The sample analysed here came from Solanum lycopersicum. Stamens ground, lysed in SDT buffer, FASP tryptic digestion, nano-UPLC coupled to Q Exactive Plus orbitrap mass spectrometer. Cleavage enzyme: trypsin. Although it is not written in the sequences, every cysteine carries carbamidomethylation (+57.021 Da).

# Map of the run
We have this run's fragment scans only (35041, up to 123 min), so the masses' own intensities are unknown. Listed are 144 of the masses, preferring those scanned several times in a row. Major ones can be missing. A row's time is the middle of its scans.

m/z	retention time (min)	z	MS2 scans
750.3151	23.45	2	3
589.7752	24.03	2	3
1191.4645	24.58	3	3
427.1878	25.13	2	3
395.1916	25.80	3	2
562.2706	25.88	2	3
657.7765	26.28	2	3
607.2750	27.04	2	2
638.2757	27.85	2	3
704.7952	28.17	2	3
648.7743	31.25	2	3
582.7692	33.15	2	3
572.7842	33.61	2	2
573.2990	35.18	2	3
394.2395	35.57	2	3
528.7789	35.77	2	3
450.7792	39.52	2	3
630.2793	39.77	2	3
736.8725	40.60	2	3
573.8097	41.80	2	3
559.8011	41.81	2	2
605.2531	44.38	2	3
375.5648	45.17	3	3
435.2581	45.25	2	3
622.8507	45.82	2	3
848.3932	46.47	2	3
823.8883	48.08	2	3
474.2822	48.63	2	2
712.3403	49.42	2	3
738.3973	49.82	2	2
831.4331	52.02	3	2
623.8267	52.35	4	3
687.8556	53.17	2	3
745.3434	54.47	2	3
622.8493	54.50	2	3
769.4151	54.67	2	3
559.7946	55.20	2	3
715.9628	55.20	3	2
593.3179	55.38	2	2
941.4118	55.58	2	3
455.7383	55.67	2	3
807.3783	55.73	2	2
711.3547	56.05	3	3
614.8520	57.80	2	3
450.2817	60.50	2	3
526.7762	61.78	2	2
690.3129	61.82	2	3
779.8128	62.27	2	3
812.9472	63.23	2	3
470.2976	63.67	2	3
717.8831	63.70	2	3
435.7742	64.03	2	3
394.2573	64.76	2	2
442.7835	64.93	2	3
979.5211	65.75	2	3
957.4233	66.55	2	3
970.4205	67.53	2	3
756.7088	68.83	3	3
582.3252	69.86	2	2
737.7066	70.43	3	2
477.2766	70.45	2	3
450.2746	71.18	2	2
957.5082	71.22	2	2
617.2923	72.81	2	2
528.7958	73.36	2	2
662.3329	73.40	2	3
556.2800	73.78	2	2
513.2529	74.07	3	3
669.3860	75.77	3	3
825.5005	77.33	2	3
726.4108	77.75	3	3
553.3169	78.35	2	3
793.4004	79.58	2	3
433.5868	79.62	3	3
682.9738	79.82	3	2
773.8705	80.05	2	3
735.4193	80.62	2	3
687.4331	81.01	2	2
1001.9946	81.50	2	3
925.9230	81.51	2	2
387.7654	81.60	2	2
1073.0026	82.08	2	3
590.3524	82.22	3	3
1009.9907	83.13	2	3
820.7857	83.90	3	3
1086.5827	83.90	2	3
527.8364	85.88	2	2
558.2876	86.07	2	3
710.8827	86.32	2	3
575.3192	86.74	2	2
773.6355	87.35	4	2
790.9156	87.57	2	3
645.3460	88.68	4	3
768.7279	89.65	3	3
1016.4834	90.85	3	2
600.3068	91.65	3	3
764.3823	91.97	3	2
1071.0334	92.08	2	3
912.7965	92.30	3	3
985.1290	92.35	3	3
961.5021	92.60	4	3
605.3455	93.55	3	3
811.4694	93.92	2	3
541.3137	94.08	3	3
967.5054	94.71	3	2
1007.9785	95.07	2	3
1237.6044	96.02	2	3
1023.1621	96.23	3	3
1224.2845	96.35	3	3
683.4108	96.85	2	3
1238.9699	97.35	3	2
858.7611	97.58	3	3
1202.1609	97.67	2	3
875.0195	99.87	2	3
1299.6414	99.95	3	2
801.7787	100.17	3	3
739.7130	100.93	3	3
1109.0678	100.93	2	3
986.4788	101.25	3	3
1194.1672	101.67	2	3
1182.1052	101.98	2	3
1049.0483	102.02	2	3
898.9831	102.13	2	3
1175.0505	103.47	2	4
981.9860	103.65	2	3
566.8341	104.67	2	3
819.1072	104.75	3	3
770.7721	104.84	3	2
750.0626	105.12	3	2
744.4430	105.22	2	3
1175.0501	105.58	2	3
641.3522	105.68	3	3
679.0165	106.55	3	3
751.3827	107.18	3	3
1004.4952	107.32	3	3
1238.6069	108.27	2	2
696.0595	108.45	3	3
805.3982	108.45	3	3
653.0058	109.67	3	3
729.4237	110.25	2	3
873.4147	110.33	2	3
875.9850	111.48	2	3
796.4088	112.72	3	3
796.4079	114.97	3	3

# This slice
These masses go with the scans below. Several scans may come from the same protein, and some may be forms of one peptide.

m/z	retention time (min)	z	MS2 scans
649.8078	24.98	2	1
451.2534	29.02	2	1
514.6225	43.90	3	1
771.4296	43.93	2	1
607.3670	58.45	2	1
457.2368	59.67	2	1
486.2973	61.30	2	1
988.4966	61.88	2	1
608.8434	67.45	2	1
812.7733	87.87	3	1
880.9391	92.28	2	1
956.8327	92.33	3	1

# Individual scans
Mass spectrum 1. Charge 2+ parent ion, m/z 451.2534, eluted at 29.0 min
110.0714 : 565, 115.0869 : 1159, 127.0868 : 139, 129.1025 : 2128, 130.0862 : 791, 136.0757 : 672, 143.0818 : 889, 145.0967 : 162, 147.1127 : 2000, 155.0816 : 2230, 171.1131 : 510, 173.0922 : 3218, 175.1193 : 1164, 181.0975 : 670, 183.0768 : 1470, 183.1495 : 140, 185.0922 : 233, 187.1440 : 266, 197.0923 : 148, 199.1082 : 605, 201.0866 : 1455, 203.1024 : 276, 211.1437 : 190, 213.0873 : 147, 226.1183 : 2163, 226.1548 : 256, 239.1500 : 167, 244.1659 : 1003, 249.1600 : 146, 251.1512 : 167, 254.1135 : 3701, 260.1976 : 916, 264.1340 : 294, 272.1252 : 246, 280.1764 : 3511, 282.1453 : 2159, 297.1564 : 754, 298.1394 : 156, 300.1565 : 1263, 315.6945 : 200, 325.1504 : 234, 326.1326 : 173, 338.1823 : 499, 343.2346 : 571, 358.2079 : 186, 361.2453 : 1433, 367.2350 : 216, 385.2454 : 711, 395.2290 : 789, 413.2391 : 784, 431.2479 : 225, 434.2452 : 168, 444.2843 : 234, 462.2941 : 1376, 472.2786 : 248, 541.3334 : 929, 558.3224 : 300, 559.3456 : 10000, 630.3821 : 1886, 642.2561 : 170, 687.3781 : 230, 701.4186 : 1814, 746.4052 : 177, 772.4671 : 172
Best match: EAAAPTTLK
Confidence: 0.99
Explained peaks: 559.3456 [y5] | 254.1135 [b3-H2O] | 280.1764 [y5++] | 173.0922 [a2] | 282.1453 [int. PTT-H2O] | 129.1025 [y1-H2O] | 147.1127 [y1] | 630.3821 [y6] | 701.4186 [y7] | 183.0768 [b2-H2O] | 201.0866 [b2] | 361.2453 [y3] | 462.2941 [y4] | 300.1565 [int. PTT] | 115.0869 [int. AA-CO] | 541.3334 [y5-H2O] | 260.1976 [y2] | 143.0818 [int. AA] | 130.0862 [y1-NH3] | 413.2391 [int. PTTL] | 181.0975 [int. PT-H2O] | 199.1082 [int. PT] | 343.2346 [y3-H2O] | 171.1131 [int. PT-CO] | 203.1024 [int. TT] | 272.1252 [b3] | 325.1504 [b4-H2O] | 444.2843 [y4-H2O] | 185.0922 [int. TT-H2O] | 315.6945 [y6++]

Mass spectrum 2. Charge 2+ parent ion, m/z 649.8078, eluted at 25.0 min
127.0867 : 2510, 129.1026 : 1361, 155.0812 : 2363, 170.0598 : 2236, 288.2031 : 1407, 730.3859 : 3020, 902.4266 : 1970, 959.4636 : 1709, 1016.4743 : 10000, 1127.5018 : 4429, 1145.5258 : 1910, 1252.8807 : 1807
Best match: GPQGGGDAENLQR
Confidence: 0.90
Explained peaks: 1016.4743 [y10] | 1127.5018 [y11-NH3] | 730.3859 [y6] | 127.0867 [a2] | 155.0812 [b2] | 902.4266 [y8] | 959.4636 [y9]

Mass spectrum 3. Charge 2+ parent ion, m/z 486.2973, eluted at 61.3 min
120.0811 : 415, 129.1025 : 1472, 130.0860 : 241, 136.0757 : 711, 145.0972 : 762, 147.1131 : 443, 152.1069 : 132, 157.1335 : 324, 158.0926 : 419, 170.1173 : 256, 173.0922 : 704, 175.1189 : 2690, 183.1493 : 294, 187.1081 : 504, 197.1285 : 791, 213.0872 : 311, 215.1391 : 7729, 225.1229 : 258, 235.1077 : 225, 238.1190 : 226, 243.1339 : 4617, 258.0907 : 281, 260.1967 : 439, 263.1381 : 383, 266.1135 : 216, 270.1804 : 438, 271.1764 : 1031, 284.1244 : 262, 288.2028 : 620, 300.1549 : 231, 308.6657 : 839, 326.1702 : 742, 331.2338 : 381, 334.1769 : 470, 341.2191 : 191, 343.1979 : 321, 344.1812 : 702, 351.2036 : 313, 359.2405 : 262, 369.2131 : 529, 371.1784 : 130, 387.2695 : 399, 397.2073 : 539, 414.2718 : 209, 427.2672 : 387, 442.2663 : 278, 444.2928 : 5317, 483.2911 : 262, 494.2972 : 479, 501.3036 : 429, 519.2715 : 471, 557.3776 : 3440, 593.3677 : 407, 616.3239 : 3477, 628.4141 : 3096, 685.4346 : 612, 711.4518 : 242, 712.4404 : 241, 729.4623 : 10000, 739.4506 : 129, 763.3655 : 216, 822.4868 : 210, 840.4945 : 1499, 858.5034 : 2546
Best match: LETAIGVLR
Confidence: 0.99
Explained peaks: 729.4623 [y7] | 215.1391 [a2] | 444.2928 [y4] | 243.1339 [b2] | 557.3776 [y5] | 628.4141 [y6] | 175.1189 [y1] | 858.5034 [y8] | 840.4945 [y8-H2O] | 271.1764 [y2-NH3] | 145.0972 [int. TA-CO] | 326.1702 [b3-H2O] | 173.0922 [int. TA] | 344.1812 [b3] | 288.2028 [y2] | 397.2073 [b4-H2O] | 270.1804 [int. IGV] | 158.0926 [y1-NH3] | 387.2695 [y3] | 427.2672 [y4-NH3] | 343.1979 [int. TAIG] | 225.1229 [b2-H2O] | 711.4518 [y7-H2O] | 712.4404 [y7-NH3] | 341.2191 [int. AIGV]

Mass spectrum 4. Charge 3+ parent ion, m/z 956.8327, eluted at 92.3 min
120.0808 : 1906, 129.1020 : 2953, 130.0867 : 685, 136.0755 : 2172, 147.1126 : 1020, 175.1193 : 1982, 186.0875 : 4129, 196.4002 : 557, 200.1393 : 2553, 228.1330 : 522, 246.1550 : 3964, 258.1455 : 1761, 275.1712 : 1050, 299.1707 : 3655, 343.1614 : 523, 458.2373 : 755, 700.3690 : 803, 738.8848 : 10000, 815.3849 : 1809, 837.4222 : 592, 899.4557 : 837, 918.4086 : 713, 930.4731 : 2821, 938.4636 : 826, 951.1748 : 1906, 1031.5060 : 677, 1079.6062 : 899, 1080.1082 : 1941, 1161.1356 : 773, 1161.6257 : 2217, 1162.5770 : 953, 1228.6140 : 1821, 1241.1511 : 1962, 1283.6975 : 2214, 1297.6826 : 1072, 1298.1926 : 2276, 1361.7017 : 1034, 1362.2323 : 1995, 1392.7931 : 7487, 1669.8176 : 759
Best match: ANLLSESEIIKFNIEVETHEIPDAR selected as M+1
Confidence: 0.90
Explained peaks: 186.0875 [b2] | 246.1550 [y2] | 299.1707 [b3] | 175.1193 [y1] | 120.0808 [imm. F] | 1228.6140 [y21++] | 899.4557 [y15++] | 938.4636 [y8] | 700.3690 [y6] | 1669.8176 [y14] | 458.2373 [y4] | 837.4222 [y7]

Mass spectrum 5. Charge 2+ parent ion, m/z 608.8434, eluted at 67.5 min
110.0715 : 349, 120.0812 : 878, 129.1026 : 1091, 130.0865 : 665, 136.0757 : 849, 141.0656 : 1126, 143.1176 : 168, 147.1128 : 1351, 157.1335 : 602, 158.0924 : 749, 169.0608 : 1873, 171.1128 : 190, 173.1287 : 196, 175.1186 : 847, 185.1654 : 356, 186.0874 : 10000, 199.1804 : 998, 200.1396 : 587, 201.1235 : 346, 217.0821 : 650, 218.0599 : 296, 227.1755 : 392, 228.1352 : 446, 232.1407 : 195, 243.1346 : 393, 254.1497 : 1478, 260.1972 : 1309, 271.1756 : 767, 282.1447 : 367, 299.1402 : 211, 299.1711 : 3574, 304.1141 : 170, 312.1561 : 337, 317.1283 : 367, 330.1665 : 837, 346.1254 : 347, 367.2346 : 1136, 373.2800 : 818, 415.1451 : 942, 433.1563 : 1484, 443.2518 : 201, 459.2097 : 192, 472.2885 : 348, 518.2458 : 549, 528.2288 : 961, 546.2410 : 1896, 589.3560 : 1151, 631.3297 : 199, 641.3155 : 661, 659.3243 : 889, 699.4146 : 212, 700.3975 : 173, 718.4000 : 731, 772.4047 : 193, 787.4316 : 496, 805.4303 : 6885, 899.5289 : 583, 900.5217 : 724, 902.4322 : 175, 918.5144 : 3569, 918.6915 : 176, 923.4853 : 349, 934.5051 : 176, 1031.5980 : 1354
Best match: ANLLSESEIIK
Confidence: 0.99
Explained peaks: 186.0874 [b2] | 805.4303 [y7] | 299.1711 [b3] | 918.5144 [y8] | 169.0608 [b2-NH3] | 433.1563 [int. SESE] | 1031.5980 [y9] | 147.1128 [y1] | 260.1972 [y2] | 589.3560 [y5] | 129.1026 [y1-H2O] | 199.1804 [int. LL-CO] | 330.1665 [int. LSE] | 373.2800 [y3] | 271.1756 [a3] | 158.0924 [a2] | 718.4000 [y6] | 130.0865 [y1-NH3] | 217.0821 [int. SE] | 200.1396 [int. NL-CO] | 228.1352 [int. NL] | 243.1346 [int. EI] | 227.1755 [int. LL] | 282.1447 [b3-NH3] | 346.1254 [int. ESE] | 201.1235 [int. LS] | 312.1561 [int. LSE-H2O] | 443.2518 [int. LLSE] | 173.1287 [int. LS-CO] | 459.2097 [int. ESEI] | 304.1141 [int. SES]

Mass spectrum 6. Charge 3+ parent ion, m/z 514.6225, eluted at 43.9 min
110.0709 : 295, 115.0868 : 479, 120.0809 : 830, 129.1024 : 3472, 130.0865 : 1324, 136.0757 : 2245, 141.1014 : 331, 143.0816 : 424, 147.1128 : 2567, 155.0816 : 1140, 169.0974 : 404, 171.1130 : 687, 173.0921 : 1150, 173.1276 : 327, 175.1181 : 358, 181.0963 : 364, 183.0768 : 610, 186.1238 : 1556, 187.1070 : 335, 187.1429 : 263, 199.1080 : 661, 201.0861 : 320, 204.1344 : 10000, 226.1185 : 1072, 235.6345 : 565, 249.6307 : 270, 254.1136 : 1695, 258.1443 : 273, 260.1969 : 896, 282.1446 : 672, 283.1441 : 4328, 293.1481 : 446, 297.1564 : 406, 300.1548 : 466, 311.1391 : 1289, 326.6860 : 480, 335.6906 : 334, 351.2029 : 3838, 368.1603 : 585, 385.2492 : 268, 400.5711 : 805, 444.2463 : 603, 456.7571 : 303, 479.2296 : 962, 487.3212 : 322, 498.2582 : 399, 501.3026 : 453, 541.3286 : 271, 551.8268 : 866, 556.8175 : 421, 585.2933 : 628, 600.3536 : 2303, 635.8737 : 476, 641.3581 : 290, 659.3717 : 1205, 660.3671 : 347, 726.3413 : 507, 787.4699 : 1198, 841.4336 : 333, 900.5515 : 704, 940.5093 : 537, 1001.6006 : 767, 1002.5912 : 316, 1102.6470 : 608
Relative to scan 1, this peptide measures about 640.35 Da heavier. Shared peaks include that scan's b2, y1 and y2. Shifted by that mass, divided by the ion's charge: that scan's y3 to 1001.6006 (y9 here), y4 to 1102.6470 (y10 here), y5++ to 600.3536 (y11++ here), y6++ to 635.8737 (y12++ here).
Best match: EAAAPTTLKGDQVLK
Confidence: 0.99
Explained peaks: 129.1024 [y1-H2O] | 147.1128 [y1] | 600.3536 [y11++] | 254.1136 [b3-H2O] | 130.0865 [y1-NH3] | 659.3717 [y6] | 787.4699 [y7] | 173.0921 [a2] | 260.1969 [y2] | 551.8268 [y10++] | 1001.6006 [y9] | 900.5515 [y8] | 282.1446 [int. PTT-H2O] | 183.0768 [b2-H2O] | 1102.6470 [y10] | 940.5093 [b10] | 635.8737 [y12++] | 300.1548 [int. PTT] | 501.3026 [y9++] | 487.3212 [y4] | 201.0861 [b2] | 641.3581 [y6-H2O]

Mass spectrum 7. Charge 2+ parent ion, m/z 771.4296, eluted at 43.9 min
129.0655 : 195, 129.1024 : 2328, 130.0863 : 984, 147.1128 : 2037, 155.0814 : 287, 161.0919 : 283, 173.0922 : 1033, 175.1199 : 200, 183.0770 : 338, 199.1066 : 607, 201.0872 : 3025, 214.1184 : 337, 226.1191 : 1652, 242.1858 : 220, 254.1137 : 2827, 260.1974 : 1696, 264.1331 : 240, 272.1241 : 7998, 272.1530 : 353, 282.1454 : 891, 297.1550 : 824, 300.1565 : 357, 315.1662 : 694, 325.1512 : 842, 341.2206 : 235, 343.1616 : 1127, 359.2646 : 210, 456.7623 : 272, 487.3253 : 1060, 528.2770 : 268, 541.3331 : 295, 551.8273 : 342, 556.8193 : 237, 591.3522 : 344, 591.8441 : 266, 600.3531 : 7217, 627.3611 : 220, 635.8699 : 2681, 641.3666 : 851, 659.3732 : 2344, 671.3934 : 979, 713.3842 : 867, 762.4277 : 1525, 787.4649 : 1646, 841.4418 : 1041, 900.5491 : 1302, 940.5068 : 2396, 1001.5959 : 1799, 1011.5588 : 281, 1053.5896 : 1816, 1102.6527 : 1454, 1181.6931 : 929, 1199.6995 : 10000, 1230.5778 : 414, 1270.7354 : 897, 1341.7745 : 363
Same neutral mass as scan 6, at another charge and at about the same time. The peaks in common include scan 6's y6, y7, y8, y9, y10, y10++, y11++ and y12++.
Best match: EAAAPTTLKGDQVLK
Confidence: 0.99
Explained peaks: 1199.6995 [y11] | 272.1241 [b3] | 600.3531 [y11++] | 201.0872 [b2] | 254.1137 [b3-H2O] | 635.8699 [y12++] | 940.5068 [b10] | 659.3732 [y6] | 129.1024 [y1-H2O] | 147.1128 [y1] | 1001.5959 [y9] | 260.1974 [y2] | 787.4649 [y7] | 762.4277 [parent-H2O++] | 1102.6527 [y10] | 900.5491 [y8] | 343.1616 [b4] | 487.3253 [y4] | 173.0922 [a2] | 130.0863 [y1-NH3] | 671.3934 [y13++] | 1181.6931 [y11-H2O] | 1270.7354 [y12] | 282.1454 [int. PTT-H2O] | 641.3666 [y6-H2O] | 325.1512 [b4-H2O] | 315.1662 [a4] | 199.1066 [int. PT] | 1341.7745 [y13] | 300.1565 [int. PTT] | 591.3522 [y11-H2O++] | 551.8273 [y10++] | 183.0770 [b2-H2O] | 214.1184 [int. AAA] | 541.3331 [int. PTTLK] | 528.2770 [b11++] | 591.8441 [y11-NH3++] | 341.2206 [int. QVL] | 627.3611 [y12-NH3++] | 242.1858 [y2-H2O] | 359.2646 [y3]

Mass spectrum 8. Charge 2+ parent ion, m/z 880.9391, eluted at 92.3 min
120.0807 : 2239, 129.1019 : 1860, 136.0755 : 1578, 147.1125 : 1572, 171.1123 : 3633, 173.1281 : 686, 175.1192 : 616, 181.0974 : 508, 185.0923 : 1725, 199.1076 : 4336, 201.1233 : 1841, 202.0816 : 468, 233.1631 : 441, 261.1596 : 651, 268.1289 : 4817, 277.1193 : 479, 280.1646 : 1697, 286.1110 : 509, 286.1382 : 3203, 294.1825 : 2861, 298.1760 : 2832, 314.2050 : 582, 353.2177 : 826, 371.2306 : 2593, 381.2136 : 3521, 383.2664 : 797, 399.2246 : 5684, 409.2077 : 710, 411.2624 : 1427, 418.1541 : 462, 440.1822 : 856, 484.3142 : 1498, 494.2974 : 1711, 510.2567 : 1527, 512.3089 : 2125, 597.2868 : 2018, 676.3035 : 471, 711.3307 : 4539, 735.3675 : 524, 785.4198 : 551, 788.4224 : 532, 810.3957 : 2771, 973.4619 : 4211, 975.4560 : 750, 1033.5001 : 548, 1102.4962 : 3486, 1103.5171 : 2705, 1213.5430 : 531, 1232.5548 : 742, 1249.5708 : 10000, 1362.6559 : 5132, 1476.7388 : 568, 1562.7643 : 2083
Best match: TPSLIFEYVNSTDFK
Confidence: 0.99
Explained peaks: 1249.5708 [y10] | 399.2246 [b4] | 1362.6559 [y11] | 268.1289 [b3-H2O] | 711.3307 [y6] | 199.1076 [b2] | 973.4619 [y8] | 171.1123 [a2] | 381.2136 [b4-H2O] | 1102.4962 [y9] | 286.1382 [b3] | 294.1825 [y2] | 298.1760 [int. PSL] | 810.3957 [y7] | 371.2306 [a4] | 120.0807 [imm. F] | 512.3089 [b5] | 1562.7643 [y13] | 597.2868 [y5] | 129.1019 [y1-H2O] | 201.1233 [int. SL] | 185.0923 [int. PS] | 494.2974 [b5-H2O] | 280.1646 [int. PSL-H2O] | 136.0755 [imm. Y] | 147.1125 [y1] | 510.2567 [y4] | 484.3142 [a5] | 411.2624 [int. PSLI] | 440.1822 [int. FEY] | 1232.5548 [y10-NH3] | 409.2077 [y3] | 173.1281 [int. SL-CO] | 261.1596 [int. IF] | 314.2050 [int. SLI] | 788.4224 [b7] | 181.0974 [b2-H2O] | 277.1193 [int. FE] | 202.0816 [int. NS] | 418.1541 [int. NSTD] | 233.1631 [int. IF-CO]

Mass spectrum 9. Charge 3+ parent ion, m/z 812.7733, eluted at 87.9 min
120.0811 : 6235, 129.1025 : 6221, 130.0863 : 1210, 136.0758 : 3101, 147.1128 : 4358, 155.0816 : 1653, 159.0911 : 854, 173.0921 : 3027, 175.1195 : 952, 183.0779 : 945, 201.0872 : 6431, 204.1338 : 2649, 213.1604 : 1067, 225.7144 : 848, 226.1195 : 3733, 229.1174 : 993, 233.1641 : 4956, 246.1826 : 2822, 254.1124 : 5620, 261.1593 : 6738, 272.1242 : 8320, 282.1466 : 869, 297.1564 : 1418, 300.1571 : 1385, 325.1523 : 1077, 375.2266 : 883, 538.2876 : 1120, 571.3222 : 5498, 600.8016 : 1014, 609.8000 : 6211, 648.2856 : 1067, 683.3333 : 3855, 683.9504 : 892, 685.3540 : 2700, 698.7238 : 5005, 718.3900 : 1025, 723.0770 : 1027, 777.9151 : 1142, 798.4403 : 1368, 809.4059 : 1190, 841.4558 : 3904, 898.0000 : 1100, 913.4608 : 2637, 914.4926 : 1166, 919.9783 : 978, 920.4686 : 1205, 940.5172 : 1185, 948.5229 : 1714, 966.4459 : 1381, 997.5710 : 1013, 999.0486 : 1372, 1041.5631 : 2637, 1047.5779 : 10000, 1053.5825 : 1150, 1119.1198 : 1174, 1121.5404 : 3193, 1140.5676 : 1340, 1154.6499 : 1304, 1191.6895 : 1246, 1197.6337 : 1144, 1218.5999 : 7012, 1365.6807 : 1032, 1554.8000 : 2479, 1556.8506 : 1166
Relative to scan 6, this peptide measures about 894.45 Da heavier. The peaks in common include scan 6's b2, b10 and y1. Moved by the same mass, divided by the ion's charge: scan 6's y2 to 1154.6499 (y9 here), y9++ to 948.5229 (y16++ here), y10++ to 999.0486 (y17++ here), y11++ to 1047.5779 (y18++ here).
Best match: EAAAPTTLKGDQVLKDIFYEVK
Confidence: 0.99
Explained peaks: 1047.5779 [y18++] | 272.1242 [b3] | 201.0872 [b2] | 120.0811 [imm. F] | 129.1025 [y1-H2O] | 254.1124 [b3-H2O] | 147.1128 [y1] | 841.4558 [y14++] | 136.0758 [imm. Y] | 173.0921 [a2] | 246.1826 [y2] | 685.3540 [y5] | 913.4608 [y7] | 1041.5631 [y8] | 948.5229 [y16++] | 300.1571 [int. PTT] | 999.0486 [y17++] | 798.4403 [y6] | 1154.6499 [y9] | 130.0863 [y1-NH3] | 940.5172 [b10] | 538.2876 [y4] | 898.0000 [y15++] | 325.1523 [b4-H2O] | 213.1604 [int. VL] | 229.1174 [int. DI] | 183.0779 [b2-H2O] | 375.2266 [y3] | 282.1466 [int. PTT-H2O]
Probably mixed in: FIFPGGGTMFPNGVGK [z=2] - 204.1338 [y2] | 261.1593 [b2] | 571.3222 [y6] | 718.3900 [y7] | 1121.5404 [y12] | 1218.5999 [y13]

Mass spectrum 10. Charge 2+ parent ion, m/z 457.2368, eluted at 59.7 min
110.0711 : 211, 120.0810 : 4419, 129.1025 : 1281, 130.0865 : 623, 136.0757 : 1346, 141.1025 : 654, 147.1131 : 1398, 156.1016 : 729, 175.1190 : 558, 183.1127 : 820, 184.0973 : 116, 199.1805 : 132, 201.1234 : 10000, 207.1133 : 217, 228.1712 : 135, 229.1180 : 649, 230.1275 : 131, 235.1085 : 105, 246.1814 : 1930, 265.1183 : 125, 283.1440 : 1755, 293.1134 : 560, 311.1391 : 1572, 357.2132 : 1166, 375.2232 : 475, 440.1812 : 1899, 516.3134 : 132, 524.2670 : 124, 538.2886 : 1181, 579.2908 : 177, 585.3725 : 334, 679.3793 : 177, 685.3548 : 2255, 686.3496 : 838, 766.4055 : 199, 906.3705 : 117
Compared with scan 9, the neutral mass is about 1522.84 Da lighter. Shared peaks include that scan's y1, y2, y3, y4 and y5.
Best match: DIFYEVK
Confidence: 0.99
Explained peaks: 201.1234 [a2] | 120.0810 [imm. F] | 685.3548 [y5] | 246.1814 [y2] | 440.1812 [int. FYE] | 283.1440 [int. FY-CO] | 311.1391 [int. FY] | 147.1131 [y1] | 136.0757 [imm. Y] | 129.1025 [y1-H2O] | 538.2886 [y4] | 357.2132 [y3-H2O] | 229.1180 [b2] | 130.0865 [y1-NH3] | 293.1134 [int. YE] | 375.2232 [y3] | 228.1712 [y2-H2O] | 265.1183 [int. YE-CO]

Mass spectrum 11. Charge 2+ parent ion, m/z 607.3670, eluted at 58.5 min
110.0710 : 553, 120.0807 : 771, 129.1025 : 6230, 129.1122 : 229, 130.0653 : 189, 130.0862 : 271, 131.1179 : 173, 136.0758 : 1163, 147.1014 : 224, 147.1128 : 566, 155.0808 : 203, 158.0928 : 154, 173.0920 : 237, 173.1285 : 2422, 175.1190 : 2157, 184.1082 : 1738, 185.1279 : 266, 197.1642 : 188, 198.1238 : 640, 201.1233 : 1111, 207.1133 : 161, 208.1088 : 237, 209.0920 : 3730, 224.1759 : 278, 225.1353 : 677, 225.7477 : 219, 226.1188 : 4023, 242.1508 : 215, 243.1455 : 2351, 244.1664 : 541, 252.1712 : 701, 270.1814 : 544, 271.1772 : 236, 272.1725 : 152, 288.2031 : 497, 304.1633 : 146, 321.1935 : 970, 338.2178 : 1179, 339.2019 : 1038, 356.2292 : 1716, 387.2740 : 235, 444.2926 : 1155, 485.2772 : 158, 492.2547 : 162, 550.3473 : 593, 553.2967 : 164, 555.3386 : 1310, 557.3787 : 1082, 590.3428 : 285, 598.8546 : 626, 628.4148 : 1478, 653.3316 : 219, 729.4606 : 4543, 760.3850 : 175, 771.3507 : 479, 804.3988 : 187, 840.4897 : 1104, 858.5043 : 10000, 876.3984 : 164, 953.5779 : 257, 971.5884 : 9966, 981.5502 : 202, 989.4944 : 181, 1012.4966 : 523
Relative to scan 3, this peptide measures about 242.14 Da heavier. The peaks in common include that scan's y1, y2, y3, y4, y5, y6, y7 and y8. Moved by the same mass: scan 3's b2 to 485.2772 (b4 here).
Best match: NKLETAIGVLR
Confidence: 0.99
Explained peaks: 858.5043 [y8] | 971.5884 [y9] | 729.4606 [y7] | 226.1188 [b2-NH3] | 243.1455 [b2] | 175.1190 [y1] | 356.2292 [b3] | 628.4148 [y6] | 338.2178 [b3-H2O] | 444.2926 [y4] | 840.4897 [y8-H2O] | 557.3787 [y5] | 339.2019 [b3-NH3] | 225.1353 [b2-H2O] | 598.8546 [parent-NH3++] | 550.3473 [y10++] | 270.1814 [int. IGV] | 288.2031 [y2] | 185.1279 [int. AI] | 953.5779 [y9-H2O] | 173.0920 [int. TA] | 271.1772 [y2-NH3] | 387.2740 [y3] | 129.1122 [imm. R] | 242.1508 [int. AIG] | 155.0808 [int. TA-H2O] | 485.2772 [b4] | 158.0928 [y1-NH3]

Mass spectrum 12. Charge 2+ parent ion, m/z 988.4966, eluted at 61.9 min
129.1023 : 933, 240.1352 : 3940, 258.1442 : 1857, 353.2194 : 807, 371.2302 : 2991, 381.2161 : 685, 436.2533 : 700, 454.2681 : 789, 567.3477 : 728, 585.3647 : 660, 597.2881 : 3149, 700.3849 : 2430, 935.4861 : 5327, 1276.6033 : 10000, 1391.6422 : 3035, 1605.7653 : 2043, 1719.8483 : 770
Best match: EKITIDPEDPAAVSEYAK
Confidence: 0.90
Explained peaks: 1276.6033 [y12] | 935.4861 [y9] | 240.1352 [b2-H2O] | 597.2881 [y5] | 1391.6422 [y13] | 371.2302 [b3] | 700.3849 [b6] | 1605.7653 [y15] | 258.1442 [b2] | 129.1023 [y1-H2O] | 353.2194 [b3-H2O] | 454.2681 [b4-H2O] | 567.3477 [b5-H2O] | 381.2161 [y3] | 585.3647 [b5]

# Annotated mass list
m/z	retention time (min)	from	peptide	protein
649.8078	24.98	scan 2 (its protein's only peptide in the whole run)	GPQGGGDAENLQR	Uncharacterized protein (A0A3Q7INC3) (rests on one peptide)
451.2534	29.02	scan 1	EAAAPTTLK	ATP synthase 24 kDa subunit, mitochondrial (A0A494G8J8)
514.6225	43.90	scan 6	EAAAPTTLKGDQVLK	ATP synthase 24 kDa subunit, mitochondrial (A0A494G8J8)
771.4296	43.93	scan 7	EAAAPTTLKGDQVLK	ATP synthase 24 kDa subunit, mitochondrial (A0A494G8J8)
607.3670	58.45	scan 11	NKLETAIGVLR	ATP synthase 24 kDa subunit, mitochondrial (A0A494G8J8)
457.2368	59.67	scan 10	DIFYEVK	ATP synthase 24 kDa subunit, mitochondrial (A0A494G8J8)
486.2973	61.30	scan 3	LETAIGVLR	ATP synthase 24 kDa subunit, mitochondrial (A0A494G8J8)
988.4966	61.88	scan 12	EKITIDPEDPAAVSEYAK	ATP synthase 24 kDa subunit, mitochondrial (A0A494G8J8)
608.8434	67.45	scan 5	ANLLSESEIIK	ATP synthase 24 kDa subunit, mitochondrial (A0A494G8J8)
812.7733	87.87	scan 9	EAAAPTTLKGDQVLKDIFYEVK	ATP synthase 24 kDa subunit, mitochondrial (A0A494G8J8)
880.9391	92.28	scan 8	TPSLIFEYVNSTDFK	a variant or close relative of Casein kinase II subunit alpha (A0A3Q7F159)
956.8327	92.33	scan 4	ANLLSESEIIKFNIEVETHEIPDAR selected as M+1	ATP synthase 24 kDa subunit, mitochondrial (A0A494G8J8)

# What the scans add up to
- Scans 1, 3, 4, 5, 6, 7, 9, 10, 11 and 12: 9 peptides of ATP synthase 24 kDa subunit, mitochondrial (LOC101262000, A0A494G8J8). These scans cover residues 36-68, 70-87 and 96-120 of its 242 residues.